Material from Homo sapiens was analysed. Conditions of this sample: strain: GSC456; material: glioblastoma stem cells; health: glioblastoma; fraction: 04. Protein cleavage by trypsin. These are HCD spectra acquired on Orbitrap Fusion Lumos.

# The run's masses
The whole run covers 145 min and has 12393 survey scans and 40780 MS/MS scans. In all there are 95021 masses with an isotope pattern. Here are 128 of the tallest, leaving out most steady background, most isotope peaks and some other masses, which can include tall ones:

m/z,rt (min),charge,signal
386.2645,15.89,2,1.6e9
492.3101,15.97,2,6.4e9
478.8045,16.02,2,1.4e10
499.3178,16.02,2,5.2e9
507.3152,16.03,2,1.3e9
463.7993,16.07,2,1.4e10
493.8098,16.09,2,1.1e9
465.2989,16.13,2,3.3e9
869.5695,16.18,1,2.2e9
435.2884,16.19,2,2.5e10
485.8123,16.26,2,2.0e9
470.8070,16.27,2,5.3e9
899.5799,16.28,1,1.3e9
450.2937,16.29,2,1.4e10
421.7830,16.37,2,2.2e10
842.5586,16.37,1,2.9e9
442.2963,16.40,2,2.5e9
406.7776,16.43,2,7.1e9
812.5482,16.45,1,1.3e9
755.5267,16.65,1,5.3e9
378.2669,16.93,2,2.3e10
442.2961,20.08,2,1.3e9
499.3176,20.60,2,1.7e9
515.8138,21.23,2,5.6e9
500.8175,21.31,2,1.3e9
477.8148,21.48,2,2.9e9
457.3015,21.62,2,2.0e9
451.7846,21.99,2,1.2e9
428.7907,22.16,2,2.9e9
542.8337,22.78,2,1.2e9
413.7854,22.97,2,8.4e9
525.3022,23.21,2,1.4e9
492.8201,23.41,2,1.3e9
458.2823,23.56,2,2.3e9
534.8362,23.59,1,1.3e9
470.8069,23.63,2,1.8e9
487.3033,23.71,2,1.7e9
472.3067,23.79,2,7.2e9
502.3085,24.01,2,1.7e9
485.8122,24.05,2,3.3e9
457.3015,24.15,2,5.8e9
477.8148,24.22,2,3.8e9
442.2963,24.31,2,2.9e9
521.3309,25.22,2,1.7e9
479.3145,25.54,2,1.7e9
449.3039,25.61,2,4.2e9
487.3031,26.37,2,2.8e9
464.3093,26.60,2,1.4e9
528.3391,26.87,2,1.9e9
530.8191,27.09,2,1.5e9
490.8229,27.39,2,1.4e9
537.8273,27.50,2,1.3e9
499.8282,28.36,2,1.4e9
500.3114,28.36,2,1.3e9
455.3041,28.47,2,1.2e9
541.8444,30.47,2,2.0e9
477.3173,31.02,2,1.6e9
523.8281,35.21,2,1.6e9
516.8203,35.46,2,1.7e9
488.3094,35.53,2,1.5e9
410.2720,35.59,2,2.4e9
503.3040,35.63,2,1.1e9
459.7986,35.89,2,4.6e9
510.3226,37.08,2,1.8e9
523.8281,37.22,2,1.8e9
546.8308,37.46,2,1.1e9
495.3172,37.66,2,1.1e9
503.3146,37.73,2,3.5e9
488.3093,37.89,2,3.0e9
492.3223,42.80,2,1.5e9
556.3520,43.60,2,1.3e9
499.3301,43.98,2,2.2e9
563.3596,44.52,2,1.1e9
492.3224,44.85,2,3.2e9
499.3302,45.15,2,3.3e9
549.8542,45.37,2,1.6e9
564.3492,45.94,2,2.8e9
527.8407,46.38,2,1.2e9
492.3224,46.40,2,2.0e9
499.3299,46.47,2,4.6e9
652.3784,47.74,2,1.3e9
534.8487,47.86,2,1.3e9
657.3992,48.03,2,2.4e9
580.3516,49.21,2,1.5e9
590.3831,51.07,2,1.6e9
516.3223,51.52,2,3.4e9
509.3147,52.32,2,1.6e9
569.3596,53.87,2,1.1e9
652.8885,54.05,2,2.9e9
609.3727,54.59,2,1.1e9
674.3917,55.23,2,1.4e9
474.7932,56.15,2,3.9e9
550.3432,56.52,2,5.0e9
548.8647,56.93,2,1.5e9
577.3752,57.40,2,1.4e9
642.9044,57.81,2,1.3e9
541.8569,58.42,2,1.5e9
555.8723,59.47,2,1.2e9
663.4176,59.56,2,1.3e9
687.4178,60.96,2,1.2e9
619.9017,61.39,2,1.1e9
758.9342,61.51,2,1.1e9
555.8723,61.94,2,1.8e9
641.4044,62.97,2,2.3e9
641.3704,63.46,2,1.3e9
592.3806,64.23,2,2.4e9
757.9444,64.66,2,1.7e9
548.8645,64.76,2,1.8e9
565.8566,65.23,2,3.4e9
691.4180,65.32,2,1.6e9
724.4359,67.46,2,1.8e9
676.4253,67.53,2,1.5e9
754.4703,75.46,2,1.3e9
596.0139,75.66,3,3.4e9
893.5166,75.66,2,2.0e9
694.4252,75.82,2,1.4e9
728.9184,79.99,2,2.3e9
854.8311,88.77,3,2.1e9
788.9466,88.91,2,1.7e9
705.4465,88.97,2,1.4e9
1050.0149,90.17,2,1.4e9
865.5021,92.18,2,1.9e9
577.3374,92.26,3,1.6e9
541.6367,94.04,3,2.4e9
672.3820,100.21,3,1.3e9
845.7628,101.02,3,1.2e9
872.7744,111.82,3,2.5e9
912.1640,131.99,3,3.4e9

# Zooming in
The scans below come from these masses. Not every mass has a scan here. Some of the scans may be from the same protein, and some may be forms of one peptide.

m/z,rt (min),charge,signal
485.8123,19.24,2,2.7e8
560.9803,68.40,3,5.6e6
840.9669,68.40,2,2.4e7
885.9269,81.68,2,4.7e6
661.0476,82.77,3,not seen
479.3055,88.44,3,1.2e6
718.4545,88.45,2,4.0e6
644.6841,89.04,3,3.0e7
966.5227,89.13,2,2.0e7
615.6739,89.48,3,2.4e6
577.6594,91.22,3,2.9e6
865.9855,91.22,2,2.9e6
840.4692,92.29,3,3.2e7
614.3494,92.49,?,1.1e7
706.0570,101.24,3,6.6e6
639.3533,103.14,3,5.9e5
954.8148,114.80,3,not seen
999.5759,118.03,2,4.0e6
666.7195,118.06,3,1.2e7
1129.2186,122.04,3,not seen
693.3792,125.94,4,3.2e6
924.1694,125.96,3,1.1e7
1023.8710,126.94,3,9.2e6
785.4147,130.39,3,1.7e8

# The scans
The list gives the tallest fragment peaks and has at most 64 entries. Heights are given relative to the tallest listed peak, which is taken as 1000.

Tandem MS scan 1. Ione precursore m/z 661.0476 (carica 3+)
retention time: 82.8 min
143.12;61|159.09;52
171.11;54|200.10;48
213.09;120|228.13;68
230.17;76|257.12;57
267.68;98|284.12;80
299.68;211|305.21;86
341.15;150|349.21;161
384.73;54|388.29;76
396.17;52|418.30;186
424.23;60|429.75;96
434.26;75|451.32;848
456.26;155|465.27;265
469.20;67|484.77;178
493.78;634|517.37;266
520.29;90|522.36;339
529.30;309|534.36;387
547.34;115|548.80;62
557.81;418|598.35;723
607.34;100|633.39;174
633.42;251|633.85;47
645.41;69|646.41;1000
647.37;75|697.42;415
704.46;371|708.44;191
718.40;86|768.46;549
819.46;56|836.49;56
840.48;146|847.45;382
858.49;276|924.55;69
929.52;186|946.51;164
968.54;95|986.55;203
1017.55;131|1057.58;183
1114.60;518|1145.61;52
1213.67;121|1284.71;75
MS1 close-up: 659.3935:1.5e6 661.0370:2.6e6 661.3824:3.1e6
Likeliest peptide: [+304.2071]-LVEPDAGAGVAVM[+15.9949]K[+304.2071]
Est. probability: 99%
Next best: -
Protein: Enoyl-CoA delta isomerase 1, mitochondrial (ECI1, P42126)
Marked peaks: 143.12 is internal-VA-CO | 171.11 is internal-VA | 200.10 is internal-AGA | 213.09 is internal-PD | 228.13 is internal-AGV | 257.12 is internal-AGAG | 267.68 is y(2)-CH4SO(2+) | 284.12 is internal-PDA | 299.68 is y(2)(2+) | 305.21 is intact tag | 341.15 is internal-PDAG | 349.21 is y(3)(2+) | 384.73 is y(4)(2+) | 418.30 is b(1) | 451.32 is y(1) | 469.20 is internal-PDAGAG | 517.37 is b(2) | 534.36 is y(2)-CH4SO | 598.35 is y(2) | 633.42 is y(3)-CH4SO | 646.41 is b(3) | 697.42 is y(3) | 704.46 is y(4)-CH4SO | 768.46 is y(4) | 840.48 is b(5)-H2O | 858.49 is b(5) | 924.55 is y(6) | 929.52 is b(6) | 968.54 is b(7)-H2O | 986.55 is b(7) | 1057.58 is b(8) | 1114.60 is b(9) | 1213.67 is b(10) | 1284.71 is b(11)

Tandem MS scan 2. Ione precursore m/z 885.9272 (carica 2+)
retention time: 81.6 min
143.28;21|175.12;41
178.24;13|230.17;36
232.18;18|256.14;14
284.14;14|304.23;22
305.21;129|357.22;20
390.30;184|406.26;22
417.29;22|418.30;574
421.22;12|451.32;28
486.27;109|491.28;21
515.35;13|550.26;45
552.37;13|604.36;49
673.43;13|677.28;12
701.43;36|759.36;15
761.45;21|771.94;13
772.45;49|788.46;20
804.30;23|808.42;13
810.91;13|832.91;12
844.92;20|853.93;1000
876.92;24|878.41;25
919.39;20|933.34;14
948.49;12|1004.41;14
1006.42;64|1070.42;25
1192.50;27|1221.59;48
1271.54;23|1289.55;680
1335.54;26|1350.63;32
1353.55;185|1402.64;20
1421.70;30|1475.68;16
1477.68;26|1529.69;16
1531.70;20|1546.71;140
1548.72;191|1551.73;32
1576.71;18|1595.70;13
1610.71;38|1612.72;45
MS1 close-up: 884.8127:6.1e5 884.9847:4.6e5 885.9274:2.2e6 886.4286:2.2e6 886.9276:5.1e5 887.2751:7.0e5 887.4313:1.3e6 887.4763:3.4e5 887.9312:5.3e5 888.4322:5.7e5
Likeliest peptide: [+304.2071]-LPWSC[+57.0215]SADEVM[+15.9949]R
Est. probability: 99%
Next best: -
Protein: Heterogeneous nuclear ribonucleoprotein H2 (HNRNPH2, P55795)
Marked peaks: 175.12 is y(1) | 305.21 is intact tag | 357.22 is y(3)-CH4SO | 390.30 is a(1) | 418.30 is b(1) | 421.22 is y(3) | 486.27 is y(4)-CH4SO | 515.35 is b(2) | 550.26 is y(4) | 673.43 is a(3) | 677.28 is y(11)(2+) | 701.43 is b(3) | 759.36 is y(7)-CH4SO | 788.46 is b(4) | 853.93 is prec-CH4SO(2+) | 876.92 is prec-H2O(2+) | 919.39 is y(8)-CH4SO | 948.49 is b(5) | 1006.42 is y(9)-CH4SO | 1070.42 is y(9) | 1192.50 is y(10)-CH4SO | 1221.59 is b(8) | 1289.55 is y(11)-CH4SO | 1335.54 is y(11)-H2O | 1350.63 is b(9) | 1353.55 is y(11)

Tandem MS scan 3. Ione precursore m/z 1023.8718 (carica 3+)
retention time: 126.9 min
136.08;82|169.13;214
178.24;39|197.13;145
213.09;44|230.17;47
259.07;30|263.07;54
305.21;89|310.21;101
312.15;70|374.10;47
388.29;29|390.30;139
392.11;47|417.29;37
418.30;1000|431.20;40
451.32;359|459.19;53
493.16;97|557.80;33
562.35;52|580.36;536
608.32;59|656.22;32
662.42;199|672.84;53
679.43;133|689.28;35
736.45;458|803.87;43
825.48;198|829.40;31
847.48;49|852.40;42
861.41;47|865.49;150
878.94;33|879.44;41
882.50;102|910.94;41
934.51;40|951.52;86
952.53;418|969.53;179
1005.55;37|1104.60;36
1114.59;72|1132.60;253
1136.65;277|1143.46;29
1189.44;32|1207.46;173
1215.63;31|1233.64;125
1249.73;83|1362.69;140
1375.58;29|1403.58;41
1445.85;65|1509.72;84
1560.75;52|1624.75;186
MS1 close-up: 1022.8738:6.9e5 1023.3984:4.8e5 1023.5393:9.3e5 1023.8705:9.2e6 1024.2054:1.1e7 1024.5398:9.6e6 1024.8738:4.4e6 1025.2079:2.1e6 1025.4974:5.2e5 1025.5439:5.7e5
Likeliest peptide: [+304.2071]-IPFYGSYTEM[+15.9949]DPVIIASEGVEK[+304.2071]
Est. probability: 99%
Next best: -
Protein: Signal recognition particle subunit SRP54 (SRP54, P61011)
Marked peaks: 136.08 is Y immonium | 169.13 is internal-PV-CO | 197.13 is internal-PV | 213.09 is internal-DP | 263.07 is internal-M[+15.9949]D | 305.21 is intact tag | 310.21 is internal-PVI | 312.15 is internal-DPV | 374.10 is internal-EM[+15.9949]D-H2O | 390.30 is a(1) | 392.11 is internal-EM[+15.9949]D | 418.30 is b(1) | 451.32 is y(1) | 459.19 is internal-M[+15.9949]DPV | 493.16 is internal-TEM[+15.9949]D | 562.35 is y(2)-H2O | 580.36 is y(2) | 662.42 is b(3) | 679.43 is y(3) | 736.45 is y(4) | 825.48 is b(4) | 847.48 is y(5)-H2O | 865.49 is y(5) | 882.50 is b(5) | 934.51 is y(6)-H2O | 951.52 is b(6)-H2O | 952.53 is y(6) | 969.53 is b(6) | 1005.55 is y(7)-H2O | 1104.60 is a(7) | 1114.59 is b(7)-H2O | 1132.60 is b(7) | 1136.65 is y(8) | 1215.63 is b(8)-H2O | 1233.64 is b(8) | 1249.73 is y(9) | 1362.69 is b(9) | 1445.85 is y(11) | 1509.72 is b(10) | 1560.75 is b(11)-CH4SO | 1624.75 is b(11)

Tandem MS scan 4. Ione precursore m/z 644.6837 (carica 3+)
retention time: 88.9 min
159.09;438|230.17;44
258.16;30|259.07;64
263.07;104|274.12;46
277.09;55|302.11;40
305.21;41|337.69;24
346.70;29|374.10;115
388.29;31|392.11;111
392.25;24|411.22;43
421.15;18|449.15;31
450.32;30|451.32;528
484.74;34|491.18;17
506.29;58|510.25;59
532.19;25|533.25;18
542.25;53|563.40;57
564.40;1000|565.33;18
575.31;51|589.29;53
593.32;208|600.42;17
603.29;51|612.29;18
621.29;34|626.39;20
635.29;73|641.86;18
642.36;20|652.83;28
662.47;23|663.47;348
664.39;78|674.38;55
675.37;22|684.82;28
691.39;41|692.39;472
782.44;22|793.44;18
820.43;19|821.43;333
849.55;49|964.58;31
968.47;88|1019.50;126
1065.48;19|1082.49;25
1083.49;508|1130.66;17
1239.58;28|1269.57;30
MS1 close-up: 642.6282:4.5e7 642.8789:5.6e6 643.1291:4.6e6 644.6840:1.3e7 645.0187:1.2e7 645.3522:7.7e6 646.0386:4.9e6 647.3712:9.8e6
Likeliest peptide: [+304.2071]-SNSVEM[+15.9949]DWVLK[+304.2071]
Est. probability: 99%
Next best: -
Protein: Heterogeneous nuclear ribonucleoprotein H2 (HNRNPH2, P55795)
Marked peaks: 159.09 is W immonium | 259.07 is internal-EM[+15.9949]-H2O | 263.07 is internal-M[+15.9949]D | 274.12 is internal-DW-CO | 277.09 is internal-EM[+15.9949] | 302.11 is internal-DW | 305.21 is intact tag | 374.10 is internal-EM[+15.9949]D-H2O | 392.11 is internal-EM[+15.9949]D | 392.25 is b(1) | 449.15 is internal-M[+15.9949]DW | 451.32 is y(1) | 491.18 is internal-VEM[+15.9949]D | 506.29 is b(2) | 564.40 is y(2) | 565.33 is a(3) | 575.31 is b(3)-H2O | 593.32 is b(3) | 663.47 is y(3) | 664.39 is a(4) | 674.38 is b(4)-H2O | 675.37 is b(4)-NH3 | 692.39 is b(4) | 793.44 is a(5) | 821.43 is b(5) | 849.55 is y(4) | 964.58 is y(5) | 968.47 is b(6) | 1019.50 is b(7)-CH4SO | 1065.48 is b(7)-H2O | 1083.49 is b(7) | 1269.57 is b(8)

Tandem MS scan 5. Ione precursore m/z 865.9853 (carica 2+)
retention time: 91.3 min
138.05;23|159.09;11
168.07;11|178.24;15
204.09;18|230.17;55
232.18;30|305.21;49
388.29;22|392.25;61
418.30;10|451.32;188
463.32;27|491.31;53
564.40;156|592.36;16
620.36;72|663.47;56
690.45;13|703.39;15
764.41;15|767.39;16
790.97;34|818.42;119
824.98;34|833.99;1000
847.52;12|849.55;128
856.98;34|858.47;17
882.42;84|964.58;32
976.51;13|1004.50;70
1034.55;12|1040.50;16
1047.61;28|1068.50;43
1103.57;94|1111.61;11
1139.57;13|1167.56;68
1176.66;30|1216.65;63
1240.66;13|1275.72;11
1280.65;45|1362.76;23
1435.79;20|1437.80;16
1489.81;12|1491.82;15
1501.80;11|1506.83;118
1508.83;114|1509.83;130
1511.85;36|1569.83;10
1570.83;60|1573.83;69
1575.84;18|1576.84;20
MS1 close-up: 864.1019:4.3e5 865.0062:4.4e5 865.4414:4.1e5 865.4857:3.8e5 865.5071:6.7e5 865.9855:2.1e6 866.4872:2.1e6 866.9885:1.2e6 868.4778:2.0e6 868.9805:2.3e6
Compared with scan 4, this peptide measures about 201.07 Da lighter. Recurring here: that scan's b(1), y(1), y(2), y(3), y(4) and y(5). Moved by the same mass: that scan's b(4) to 491.31 (b(2) here), b(5) to 620.36 (b(3) here), b(6) to 767.39 (b(4) here), b(7) to 882.42 (b(5) here), b(8) to 1068.50 (b(6) here).
Likeliest peptide: [+304.2071]-SVEM[+15.9949]DWVLK[+304.2071]
Est. probability: 99%
Next best: -
Protein: Heterogeneous nuclear ribonucleoprotein H2 (HNRNPH2, P55795)
Marked peaks: 159.09 is W immonium | 305.21 is intact tag | 392.25 is b(1) | 451.32 is y(1) | 463.32 is a(2) | 491.31 is b(2) | 564.40 is y(2) | 592.36 is a(3) | 620.36 is b(3) | 663.47 is y(3) | 703.39 is b(4)-CH4SO | 767.39 is b(4) | 818.42 is b(5)-CH4SO | 833.99 is prec-CH4SO(2+) | 849.55 is y(4) | 856.98 is prec-H2O(2+) | 882.42 is b(5) | 964.58 is y(5) | 1004.50 is b(6)-CH4SO | 1040.50 is a(6) | 1047.61 is y(6)-CH4SO | 1068.50 is b(6) | 1103.57 is b(7)-CH4SO | 1111.61 is y(6) | 1139.57 is a(7) | 1167.56 is b(7) | 1176.66 is y(7)-CH4SO | 1216.65 is b(8)-CH4SO | 1240.66 is y(7) | 1275.72 is y(8)-CH4SO | 1280.65 is b(8)

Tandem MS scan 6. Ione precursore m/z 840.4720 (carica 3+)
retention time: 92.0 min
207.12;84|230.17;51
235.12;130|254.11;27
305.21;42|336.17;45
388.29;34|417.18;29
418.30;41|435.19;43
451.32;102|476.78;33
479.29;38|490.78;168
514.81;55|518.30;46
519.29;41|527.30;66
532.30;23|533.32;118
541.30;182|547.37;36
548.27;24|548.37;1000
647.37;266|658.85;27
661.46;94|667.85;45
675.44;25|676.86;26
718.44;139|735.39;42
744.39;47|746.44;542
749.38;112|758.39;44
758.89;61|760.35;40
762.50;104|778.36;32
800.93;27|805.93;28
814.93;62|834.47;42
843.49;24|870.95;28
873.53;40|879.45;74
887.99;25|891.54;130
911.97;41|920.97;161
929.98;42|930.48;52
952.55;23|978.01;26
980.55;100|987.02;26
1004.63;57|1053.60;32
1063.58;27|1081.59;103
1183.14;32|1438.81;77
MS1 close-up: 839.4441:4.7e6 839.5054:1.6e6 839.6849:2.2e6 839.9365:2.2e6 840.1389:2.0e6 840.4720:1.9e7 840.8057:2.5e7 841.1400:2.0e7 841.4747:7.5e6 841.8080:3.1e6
Likeliest peptide: [+304.2071]-LDNVPHTPSSYIETLPK[+304.2071]
Est. probability: 99%
Next best: -
Protein: Nucleosome assembly protein 1-like 4 (NAP1L4, Q99733)
Marked peaks: 207.12 is internal-PH-CO | 235.12 is internal-PH | 305.21 is intact tag | 336.17 is internal-PHT | 418.30 is b(1) | 435.19 is internal-PSSY | 451.32 is y(1) | 490.78 is b(6)(2+) | 532.30 is b(7)-H2O(2+) | 533.32 is b(2) | 541.30 is b(7)(2+) | 548.27 is internal-PSSYI | 548.37 is y(2) | 647.37 is b(3) | 661.46 is y(3) | 667.85 is b(10)-H2O(2+) | 676.86 is b(10)(2+) | 718.44 is a(4) | 746.44 is b(4) | 749.38 is b(11)-H2O(2+) | 758.39 is b(11)(2+) | 758.89 is b(11)(2+) M+1 | 762.50 is y(4) | 805.93 is b(12)-H2O(2+) | 814.93 is b(12)(2+) | 834.47 is prec-H2O(3+) | 843.49 is b(5) | 873.53 is y(5)-H2O | 879.45 is b(13)(2+) | 891.54 is y(5) | 920.97 is b(14)-H2O(2+) | 929.98 is b(14)(2+) | 930.48 is b(14)(2+) M+1 | 952.55 is a(6) | 978.01 is b(15)-NH3(2+) | 980.55 is b(6) | 1004.63 is y(6) | 1053.60 is a(7) | 1063.58 is b(7)-H2O | 1081.59 is b(7) | 1438.81 is y(10)

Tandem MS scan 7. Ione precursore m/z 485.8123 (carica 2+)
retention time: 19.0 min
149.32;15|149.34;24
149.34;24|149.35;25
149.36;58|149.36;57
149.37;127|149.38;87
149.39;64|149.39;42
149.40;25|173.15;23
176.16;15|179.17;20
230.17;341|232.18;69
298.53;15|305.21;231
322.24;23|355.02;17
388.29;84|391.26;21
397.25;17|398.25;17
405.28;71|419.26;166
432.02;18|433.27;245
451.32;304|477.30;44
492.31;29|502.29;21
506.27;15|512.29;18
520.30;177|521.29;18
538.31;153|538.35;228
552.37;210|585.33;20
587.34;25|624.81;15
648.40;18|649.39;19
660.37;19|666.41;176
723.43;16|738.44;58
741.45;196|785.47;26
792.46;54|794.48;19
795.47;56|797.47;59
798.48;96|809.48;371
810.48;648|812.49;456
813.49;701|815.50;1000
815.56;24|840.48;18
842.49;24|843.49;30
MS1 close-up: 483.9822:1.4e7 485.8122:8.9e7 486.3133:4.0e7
Likeliest peptide: unknown

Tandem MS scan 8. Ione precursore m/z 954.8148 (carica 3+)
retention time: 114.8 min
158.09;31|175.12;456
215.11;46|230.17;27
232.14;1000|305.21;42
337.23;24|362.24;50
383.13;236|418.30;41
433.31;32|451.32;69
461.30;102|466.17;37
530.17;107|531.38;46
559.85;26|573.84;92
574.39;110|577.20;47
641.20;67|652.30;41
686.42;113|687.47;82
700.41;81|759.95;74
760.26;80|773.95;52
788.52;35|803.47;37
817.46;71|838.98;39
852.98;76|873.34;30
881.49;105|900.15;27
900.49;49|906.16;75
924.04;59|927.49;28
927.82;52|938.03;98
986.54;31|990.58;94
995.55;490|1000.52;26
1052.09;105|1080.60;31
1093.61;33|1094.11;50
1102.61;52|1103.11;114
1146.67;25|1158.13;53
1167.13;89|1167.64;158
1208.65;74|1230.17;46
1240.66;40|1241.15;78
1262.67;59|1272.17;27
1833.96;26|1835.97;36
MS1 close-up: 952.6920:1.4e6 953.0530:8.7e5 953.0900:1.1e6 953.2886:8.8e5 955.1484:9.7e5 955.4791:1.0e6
Likeliest peptide: [+304.2071]-GVILTSDRPGVFSAGLDLTEM[+15.9949]C[+47.9847]GR
Est. probability: 90%
Next best: -
Protein: Enoyl-CoA delta isomerase 1, mitochondrial (ECI1, P42126)
Marked peaks: 158.09 is y(1)-NH3 | 175.12 is y(1) | 215.11 is y(2)-NH3 | 232.14 is y(2) | 305.21 is intact tag | 362.24 is b(1) | 383.13 is y(3) | 433.31 is a(2) | 461.30 is b(2) | 466.17 is y(4)-CH4SO | 530.17 is y(4) | 573.84 is b(8)(2+) | 574.39 is b(3) | 641.20 is y(5)-H2O | 687.47 is b(4) | 700.41 is b(11)(2+) | 760.26 is y(6) | 773.95 is b(12)(2+) | 788.52 is b(5) | 817.46 is b(13)(2+) | 852.98 is b(14)(2+) | 873.34 is y(7) | 881.49 is b(15)(2+) | 938.03 is b(16)(2+) | 986.54 is b(17)-H2O(2+) | 990.58 is b(7) | 995.55 is b(17)(2+) | 1052.09 is b(18)(2+) | 1093.61 is b(19)-H2O(2+) | 1094.11 is b(19)-NH3(2+) | 1102.61 is b(19)(2+) | 1103.11 is b(19)(2+) M+1 | 1146.67 is b(8) | 1158.13 is b(20)-H2O(2+) | 1167.13 is b(20)(2+) | 1167.64 is b(20)(2+) M+1 | 1240.66 is b(21)(2+) | 1241.15 is b(21)(2+) M+1

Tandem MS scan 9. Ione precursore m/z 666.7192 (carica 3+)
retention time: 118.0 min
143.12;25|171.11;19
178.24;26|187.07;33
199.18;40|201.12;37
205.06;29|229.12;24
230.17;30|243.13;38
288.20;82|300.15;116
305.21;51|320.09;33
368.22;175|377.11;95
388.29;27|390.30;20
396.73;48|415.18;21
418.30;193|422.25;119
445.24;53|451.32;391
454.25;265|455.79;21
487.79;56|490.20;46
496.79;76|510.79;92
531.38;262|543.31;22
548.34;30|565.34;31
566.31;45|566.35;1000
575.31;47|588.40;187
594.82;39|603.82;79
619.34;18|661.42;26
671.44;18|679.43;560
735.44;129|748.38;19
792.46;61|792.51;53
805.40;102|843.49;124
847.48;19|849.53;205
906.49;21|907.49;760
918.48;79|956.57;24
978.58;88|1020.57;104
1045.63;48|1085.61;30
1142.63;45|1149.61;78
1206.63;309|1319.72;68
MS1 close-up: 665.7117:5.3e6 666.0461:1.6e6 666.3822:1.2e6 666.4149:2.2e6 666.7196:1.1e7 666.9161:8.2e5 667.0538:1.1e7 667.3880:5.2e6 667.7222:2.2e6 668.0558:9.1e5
Likeliest peptide: [+304.2071]-LLGM[+15.9949]GDIEGLIDK[+304.2071]
Est. probability: 99%
Next best: -
Protein: Signal recognition particle subunit SRP54 (SRP54, P61011)
Marked peaks: 143.12 is internal-LG-CO | 171.11 is internal-LG | 187.07 is internal-EG | 201.12 is internal-DI-CO | 205.06 is internal-GM[+15.9949] | 229.12 is internal-DI | 243.13 is internal-IE | 300.15 is internal-IEG | 305.21 is intact tag | 320.09 is internal-M[+15.9949]GD | 377.11 is internal-GM[+15.9949]GD | 390.30 is a(1) | 415.18 is internal-GDIE | 418.30 is b(1) | 451.32 is y(1) | 531.38 is b(2) | 548.34 is y(2)-H2O | 566.35 is y(2) | 588.40 is b(3) | 661.42 is y(3)-H2O | 671.44 is b(4)-CH4SO | 679.43 is y(3) | 735.44 is b(4) | 792.46 is b(5) | 792.51 is y(4) | 843.49 is b(6)-CH4SO | 849.53 is y(5) | 907.49 is b(6) | 956.57 is b(7)-CH4SO | 978.58 is y(6) | 1020.57 is b(7) | 1085.61 is b(8)-CH4SO | 1142.63 is b(9)-CH4SO | 1149.61 is b(8) | 1206.63 is b(9) | 1319.72 is b(10)

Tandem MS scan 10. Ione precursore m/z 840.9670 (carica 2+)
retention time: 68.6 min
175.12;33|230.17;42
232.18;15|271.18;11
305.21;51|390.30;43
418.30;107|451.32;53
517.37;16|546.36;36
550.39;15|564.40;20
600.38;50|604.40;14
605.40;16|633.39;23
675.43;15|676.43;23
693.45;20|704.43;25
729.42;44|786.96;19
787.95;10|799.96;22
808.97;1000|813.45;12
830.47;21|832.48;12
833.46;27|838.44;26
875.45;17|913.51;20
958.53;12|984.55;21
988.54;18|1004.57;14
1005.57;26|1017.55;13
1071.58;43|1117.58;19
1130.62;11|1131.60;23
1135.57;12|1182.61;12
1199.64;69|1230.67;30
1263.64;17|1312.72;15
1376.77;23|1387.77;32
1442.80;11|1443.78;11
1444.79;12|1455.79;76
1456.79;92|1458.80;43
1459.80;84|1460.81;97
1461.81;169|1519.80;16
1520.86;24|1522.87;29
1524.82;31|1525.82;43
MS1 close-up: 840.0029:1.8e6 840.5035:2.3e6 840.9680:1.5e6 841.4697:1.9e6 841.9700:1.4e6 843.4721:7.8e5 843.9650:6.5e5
Likeliest peptide: [+304.2071]-LQSAM[+15.9949]TEGGVVLR
Est. probability: 99%
Next best: -
Protein: Large ribosomal subunit protein uL18m (MRPL18, Q9H0U6)
Marked peaks: 175.12 is y(1) | 271.18 is y(2)-NH3 | 305.21 is intact tag | 390.30 is a(1) | 418.30 is b(1) | 546.36 is b(2) | 600.38 is y(6) | 605.40 is a(3) | 633.39 is b(3) | 676.43 is a(4) | 704.43 is b(4) | 729.42 is y(7) | 808.97 is prec-CH4SO(2+) | 813.45 is y(8)-NH3 | 830.47 is y(8) | 833.46 is b(5)-H2O | 913.51 is y(9)-CH4SO | 984.55 is y(10)-CH4SO | 1017.55 is b(7)-CH4SO | 1071.58 is y(11)-CH4SO | 1131.60 is b(9)-CH4SO | 1135.57 is y(11) | 1199.64 is y(12)-CH4SO | 1230.67 is b(10)-CH4SO | 1263.64 is y(12)

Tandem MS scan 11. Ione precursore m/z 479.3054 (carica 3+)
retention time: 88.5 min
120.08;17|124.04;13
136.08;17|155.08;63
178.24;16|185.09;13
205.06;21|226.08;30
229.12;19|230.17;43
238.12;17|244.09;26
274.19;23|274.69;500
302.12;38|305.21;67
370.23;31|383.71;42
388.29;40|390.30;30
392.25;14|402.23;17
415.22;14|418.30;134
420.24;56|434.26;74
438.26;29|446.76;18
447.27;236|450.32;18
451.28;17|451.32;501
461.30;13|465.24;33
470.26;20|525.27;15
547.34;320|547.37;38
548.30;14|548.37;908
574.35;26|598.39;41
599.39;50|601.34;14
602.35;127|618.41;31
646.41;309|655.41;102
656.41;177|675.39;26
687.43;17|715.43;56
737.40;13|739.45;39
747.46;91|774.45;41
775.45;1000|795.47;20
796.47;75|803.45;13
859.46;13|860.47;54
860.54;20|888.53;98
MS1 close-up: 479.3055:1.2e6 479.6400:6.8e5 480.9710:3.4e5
Likeliest peptide: [+304.2071]-IEVEIPK[+304.2071]
Est. probability: 95%
Next best: -
Protein: RNA polymerase-associated protein LEO1 (LEO1, Q8WVC0)
Marked peaks: 229.12 is internal-EV | 274.69 is y(2)(2+) | 305.21 is intact tag | 390.30 is a(1) | 418.30 is b(1) | 451.32 is y(1) | 547.34 is b(2) | 548.37 is y(2) | 618.41 is a(3) | 646.41 is b(3) | 747.46 is a(4) | 775.45 is b(4) | 860.54 is a(5) | 888.53 is b(5)

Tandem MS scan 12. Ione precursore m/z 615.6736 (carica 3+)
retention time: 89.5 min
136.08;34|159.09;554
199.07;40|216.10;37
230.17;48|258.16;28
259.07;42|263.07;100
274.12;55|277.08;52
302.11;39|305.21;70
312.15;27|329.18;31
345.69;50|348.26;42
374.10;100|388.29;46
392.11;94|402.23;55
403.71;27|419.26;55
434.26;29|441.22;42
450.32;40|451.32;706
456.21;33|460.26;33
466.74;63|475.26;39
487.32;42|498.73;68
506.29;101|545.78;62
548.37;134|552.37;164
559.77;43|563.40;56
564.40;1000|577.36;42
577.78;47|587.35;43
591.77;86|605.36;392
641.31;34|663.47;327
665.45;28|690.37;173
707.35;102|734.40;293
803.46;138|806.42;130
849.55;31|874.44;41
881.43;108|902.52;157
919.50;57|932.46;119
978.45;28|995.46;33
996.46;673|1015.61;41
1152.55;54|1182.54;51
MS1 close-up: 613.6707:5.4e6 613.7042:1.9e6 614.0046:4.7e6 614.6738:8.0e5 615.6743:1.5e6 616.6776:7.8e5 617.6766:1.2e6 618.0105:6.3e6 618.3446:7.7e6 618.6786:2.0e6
Against scan 4, the neutral mass is about 87.03 Da lighter. The peaks in common include that scan's y(1), y(2), y(3) and y(4). Shifted by that mass: scan 4's b(2) to 419.26 (b(1) here), b(3) to 506.29 (b(2) here), b(4) to 605.36 (b(3) here), b(5) to 734.40 (b(4) here), b(6) to 881.43 (b(5) here).
Likeliest peptide: [+304.2071]-NSVEM[+15.9949]DWVLK[+304.2071]
Est. probability: 99%
Next best: -
Protein: Heterogeneous nuclear ribonucleoprotein H2 (HNRNPH2, P55795)
Marked peaks: 159.09 is W immonium | 259.07 is internal-EM[+15.9949]-H2O | 263.07 is internal-M[+15.9949]D | 274.12 is internal-DW-CO | 277.08 is internal-EM[+15.9949] | 302.11 is internal-DW | 305.21 is intact tag | 374.10 is internal-EM[+15.9949]D-H2O | 392.11 is internal-EM[+15.9949]D | 419.26 is b(1) | 451.32 is y(1) | 506.29 is b(2) | 564.40 is y(2) | 577.36 is a(3) | 587.35 is b(3)-H2O | 605.36 is b(3) | 663.47 is y(3) | 734.40 is b(4) | 849.55 is y(4) | 881.43 is b(5) | 932.46 is b(6)-CH4SO | 978.45 is b(6)-H2O | 996.46 is b(6) | 1182.54 is b(7)

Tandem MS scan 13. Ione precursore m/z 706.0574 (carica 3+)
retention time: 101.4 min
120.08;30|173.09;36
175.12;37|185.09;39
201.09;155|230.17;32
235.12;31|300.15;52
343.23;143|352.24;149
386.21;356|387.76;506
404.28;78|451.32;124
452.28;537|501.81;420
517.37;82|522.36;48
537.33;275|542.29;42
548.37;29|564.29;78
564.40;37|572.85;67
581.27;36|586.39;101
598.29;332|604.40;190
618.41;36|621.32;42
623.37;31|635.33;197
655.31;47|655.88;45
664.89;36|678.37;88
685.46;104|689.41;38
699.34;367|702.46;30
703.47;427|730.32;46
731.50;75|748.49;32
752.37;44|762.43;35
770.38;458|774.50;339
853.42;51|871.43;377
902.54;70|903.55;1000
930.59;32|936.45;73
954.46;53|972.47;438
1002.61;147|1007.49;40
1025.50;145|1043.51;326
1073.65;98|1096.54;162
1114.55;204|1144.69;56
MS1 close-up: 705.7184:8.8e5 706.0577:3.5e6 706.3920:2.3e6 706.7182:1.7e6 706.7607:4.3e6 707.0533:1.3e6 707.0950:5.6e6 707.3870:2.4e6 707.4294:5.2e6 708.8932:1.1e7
Likeliest peptide: [+304.2071]-VLSVAEVAATTATPDGGPR
Est. probability: 99%
Next best: -
Protein: N-alpha-acetyltransferase 30 (NAA30, Q147X3)
Marked peaks: 173.09 is internal-AT | 175.12 is y(1) | 201.09 is internal-AE | 300.15 is internal-VAE | 386.21 is y(4) | 404.28 is b(1) | 517.37 is b(2) | 581.27 is y(6)-NH3 | 586.39 is b(3)-H2O | 598.29 is y(6) | 604.40 is b(3) | 685.46 is b(4)-H2O | 699.34 is y(7) | 703.47 is b(4) | 752.37 is y(8)-H2O | 770.38 is y(8) | 774.50 is b(5) | 853.42 is y(9)-H2O | 871.43 is y(9) | 903.55 is b(6) | 954.46 is y(10)-H2O | 972.47 is y(10) | 1002.61 is b(7) | 1025.50 is y(11)-H2O | 1043.51 is y(11) | 1073.65 is b(8) | 1096.54 is y(12)-H2O | 1114.55 is y(12) | 1144.69 is b(9)

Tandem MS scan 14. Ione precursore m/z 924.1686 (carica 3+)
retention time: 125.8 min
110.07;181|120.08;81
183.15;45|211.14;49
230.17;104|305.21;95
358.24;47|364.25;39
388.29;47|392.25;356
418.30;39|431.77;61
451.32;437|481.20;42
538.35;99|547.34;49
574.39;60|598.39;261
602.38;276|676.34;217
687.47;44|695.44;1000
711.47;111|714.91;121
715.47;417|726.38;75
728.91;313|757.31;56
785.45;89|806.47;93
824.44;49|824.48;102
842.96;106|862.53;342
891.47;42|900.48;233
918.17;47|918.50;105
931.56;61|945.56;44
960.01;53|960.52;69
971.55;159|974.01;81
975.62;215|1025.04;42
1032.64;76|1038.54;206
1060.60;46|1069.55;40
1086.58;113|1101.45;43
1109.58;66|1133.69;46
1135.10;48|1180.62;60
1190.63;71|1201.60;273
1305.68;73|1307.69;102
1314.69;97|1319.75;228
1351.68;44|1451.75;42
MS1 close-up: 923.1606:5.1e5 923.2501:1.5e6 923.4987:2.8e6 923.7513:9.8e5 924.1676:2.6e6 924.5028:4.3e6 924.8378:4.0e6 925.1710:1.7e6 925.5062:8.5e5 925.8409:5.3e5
Likeliest peptide: [+304.2071]-SPIIFIGTGEHIDDFEPFK[+304.2071]
Est. probability: 99%
Next best: -
Protein: Signal recognition particle subunit SRP54 (SRP54, P61011)
Marked peaks: 110.07 is H immonium | 120.08 is F immonium | 183.15 is internal-PI-CO | 211.14 is internal-PI | 305.21 is intact tag | 364.25 is a(1) | 392.25 is b(1) | 451.32 is y(1) | 481.20 is internal-HIDD | 574.39 is a(3) | 598.39 is y(2) | 602.38 is b(3) | 687.47 is a(4) | 695.44 is y(3) | 715.47 is b(4) | 726.38 is y(9)(2+) | 728.91 is b(11)(2+) | 785.45 is b(12)(2+) | 806.47 is y(4)-H2O | 824.48 is y(4) | 842.96 is b(13)(2+) | 862.53 is b(5) | 891.47 is b(14)-H2O(2+) | 900.48 is b(14)(2+) | 918.17 is prec-H2O(3+) | 918.50 is prec-NH3(3+) | 971.55 is y(5) | 974.01 is b(15)(2+) | 975.62 is b(6) | 1032.64 is b(7) | 1038.54 is b(16)(2+) | 1069.55 is y(6)-NH3 | 1086.58 is y(6) | 1133.69 is b(8) | 1201.60 is y(7) | 1314.69 is y(8) | 1319.75 is b(10) | 1451.75 is y(9)

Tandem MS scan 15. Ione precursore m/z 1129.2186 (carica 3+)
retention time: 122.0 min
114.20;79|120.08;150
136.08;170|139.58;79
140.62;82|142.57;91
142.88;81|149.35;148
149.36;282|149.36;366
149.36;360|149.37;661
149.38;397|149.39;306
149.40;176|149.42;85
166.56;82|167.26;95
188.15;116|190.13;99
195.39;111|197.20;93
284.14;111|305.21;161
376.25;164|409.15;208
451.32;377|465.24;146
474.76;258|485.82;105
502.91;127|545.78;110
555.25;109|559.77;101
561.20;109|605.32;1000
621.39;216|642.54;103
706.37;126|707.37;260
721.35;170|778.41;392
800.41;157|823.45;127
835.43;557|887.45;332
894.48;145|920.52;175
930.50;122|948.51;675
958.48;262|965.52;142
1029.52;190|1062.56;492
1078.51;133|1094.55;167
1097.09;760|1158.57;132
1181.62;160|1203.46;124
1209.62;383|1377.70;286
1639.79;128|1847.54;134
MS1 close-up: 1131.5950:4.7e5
Likeliest peptide: [+304.2071]-C[+57.0215]LEAGINFM[+15.9949]VYQPTPWEAASDSM[+15.9949]K[+304.2071]
Est. probability: 99%
Next best: -
Protein: Large ribosomal subunit protein uL18m (MRPL18, Q9H0U6)
Marked peaks: 120.08 is F immonium | 136.08 is Y immonium | 305.21 is intact tag | 409.15 is internal-NFM[+15.9949] | 451.32 is y(1) | 465.24 is b(1) | 555.25 is internal-PWEAA | 621.39 is y(3)-CH4SO | 707.37 is b(3) | 721.35 is y(10)(2+) | 778.41 is b(4) | 800.41 is y(4) | 823.45 is y(5)-CH4SO | 835.43 is b(5) | 887.45 is y(5) | 894.48 is y(6)-CH4SO | 920.52 is a(6) | 930.50 is b(6)-H2O | 948.51 is b(6) | 958.48 is y(6) | 965.52 is y(7)-CH4SO | 1029.52 is y(7) | 1062.56 is b(7) | 1158.57 is y(8) | 1181.62 is a(8) | 1209.62 is b(8) | 1377.70 is y(10)-CH4SO | 1639.79 is y(12)

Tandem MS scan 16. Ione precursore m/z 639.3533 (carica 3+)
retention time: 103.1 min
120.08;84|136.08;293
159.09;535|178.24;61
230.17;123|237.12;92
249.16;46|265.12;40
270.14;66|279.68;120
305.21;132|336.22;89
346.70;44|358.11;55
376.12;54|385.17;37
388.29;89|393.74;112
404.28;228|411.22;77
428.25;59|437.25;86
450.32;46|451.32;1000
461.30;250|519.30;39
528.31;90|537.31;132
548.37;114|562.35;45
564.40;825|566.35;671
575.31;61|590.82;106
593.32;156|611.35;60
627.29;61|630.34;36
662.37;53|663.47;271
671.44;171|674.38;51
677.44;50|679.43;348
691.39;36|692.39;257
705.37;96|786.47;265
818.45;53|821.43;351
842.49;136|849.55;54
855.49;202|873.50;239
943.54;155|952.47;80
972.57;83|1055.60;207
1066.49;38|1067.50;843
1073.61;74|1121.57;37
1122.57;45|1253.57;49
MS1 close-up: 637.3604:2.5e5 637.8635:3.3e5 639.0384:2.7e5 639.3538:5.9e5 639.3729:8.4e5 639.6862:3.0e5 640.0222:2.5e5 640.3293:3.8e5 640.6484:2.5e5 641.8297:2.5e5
Against scan 4, the neutral mass is about 15.99 Da lighter. Recurring here: that scan's b(3), b(4), b(5), y(1), y(2), y(3) and y(4). Moved by the same mass: that scan's b(6) to 952.47, b(7) to 1067.50, b(8) to 1253.57.
Likeliest peptide: [+304.2071]-SNSVEMDWVLK[+304.2071]
Est. probability: 99%
Next best: -
Protein: Heterogeneous nuclear ribonucleoprotein H2 (HNRNPH2, P55795)
Marked peaks: 159.09 is W immonium | 305.21 is intact tag | 358.11 is internal-EMD-H2O | 376.12 is internal-EMD | 451.32 is y(1) | 564.40 is y(2) | 575.31 is b(3)-H2O | 593.32 is b(3) | 662.37 is y(8)(2+) | 663.47 is y(3) | 674.38 is b(4)-H2O | 692.39 is b(4) | 821.43 is b(5) | 849.55 is y(4) | 952.47 is b(6) | 1067.50 is b(7) | 1253.57 is b(8)
Probably mixed in: [+304.2071]-VGPLDSVTYLDK[+304.2071], 3+, precursor 639.04. Ions: 461.30 is b(2) | 566.35 is y(2) | 671.44 is b(4) | 679.43 is y(3) | 786.47 is b(5) | 842.49 is y(4) | 873.50 is b(6) | 943.54 is y(5) | 972.57 is b(7) | 1073.61 is b(8)

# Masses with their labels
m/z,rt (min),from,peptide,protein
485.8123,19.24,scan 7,no label,-
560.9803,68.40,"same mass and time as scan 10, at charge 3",[+304.2071]-LQSAM[+15.9949]TEGGVVLR,MRPL18
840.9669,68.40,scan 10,[+304.2071]-LQSAM[+15.9949]TEGGVVLR,MRPL18
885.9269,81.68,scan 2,[+304.2071]-LPWSC[+57.0215]SADEVM[+15.9949]R,HNRNPH2
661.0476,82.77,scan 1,[+304.2071]-LVEPDAGAGVAVM[+15.9949]K[+304.2071],ECI1
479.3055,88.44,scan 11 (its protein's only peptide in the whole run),[+304.2071]-IEVEIPK[+304.2071],LEO1 (rests on one peptide)
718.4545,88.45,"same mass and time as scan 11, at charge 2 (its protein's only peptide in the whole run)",[+304.2071]-IEVEIPK[+304.2071],LEO1 (rests on one peptide)
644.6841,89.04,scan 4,[+304.2071]-SNSVEM[+15.9949]DWVLK[+304.2071],HNRNPH2
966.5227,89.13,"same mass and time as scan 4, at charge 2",[+304.2071]-SNSVEM[+15.9949]DWVLK[+304.2071],HNRNPH2
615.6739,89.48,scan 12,[+304.2071]-NSVEM[+15.9949]DWVLK[+304.2071],HNRNPH2
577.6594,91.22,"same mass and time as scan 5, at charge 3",[+304.2071]-SVEM[+15.9949]DWVLK[+304.2071],HNRNPH2
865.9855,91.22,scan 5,[+304.2071]-SVEM[+15.9949]DWVLK[+304.2071],HNRNPH2
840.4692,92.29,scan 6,[+304.2071]-LDNVPHTPSSYIETLPK[+304.2071],NAP1L4
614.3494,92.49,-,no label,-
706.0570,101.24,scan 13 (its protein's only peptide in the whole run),[+304.2071]-VLSVAEVAATTATPDGGPR,NAA30 (rests on one peptide)
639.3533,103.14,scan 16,[+304.2071]-SNSVEMDWVLK[+304.2071],HNRNPH2
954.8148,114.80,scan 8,[+304.2071]-GVILTSDRPGVFSAGLDLTEM[+15.9949]C[+47.9847]GR,ECI1
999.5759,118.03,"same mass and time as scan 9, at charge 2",[+304.2071]-LLGM[+15.9949]GDIEGLIDK[+304.2071],SRP54
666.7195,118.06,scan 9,[+304.2071]-LLGM[+15.9949]GDIEGLIDK[+304.2071],SRP54
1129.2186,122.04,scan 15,[+304.2071]-C[+57.0215]LEAGINFM[+15.9949]VYQPTPWEAASDSM[+15.9949]K[+304.2071],MRPL18
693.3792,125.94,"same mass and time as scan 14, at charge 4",[+304.2071]-SPIIFIGTGEHIDDFEPFK[+304.2071],SRP54
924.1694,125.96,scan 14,[+304.2071]-SPIIFIGTGEHIDDFEPFK[+304.2071],SRP54
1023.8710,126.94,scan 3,[+304.2071]-IPFYGSYTEM[+15.9949]DPVIIASEGVEK[+304.2071],SRP54
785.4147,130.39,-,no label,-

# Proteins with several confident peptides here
- Scans 1 and 8: 2 peptides of Enoyl-CoA delta isomerase 1, mitochondrial (ECI1, P42126). These scans cover residues 48-61 and 93-116 of its 302 residues.
- Scans 2, 4, 5, 12 and 16: 4 peptides of Heterogeneous nuclear ribonucleoprotein H2 (HNRNPH2, P55795). These scans cover residues 18-29 and 88-98 of its 449 residues.
- Scans 3, 9 and 14: 3 peptides of Signal recognition particle subunit SRP54 (SRP54, P61011). These scans cover residues 157-178, 268-286 and 294-306 of its 504 residues.
- Scans 10 and 15: 2 peptides of Large ribosomal subunit protein uL18m (MRPL18, Q9H0U6). These scans cover residues 136-159 and 161-173 of its 180 residues.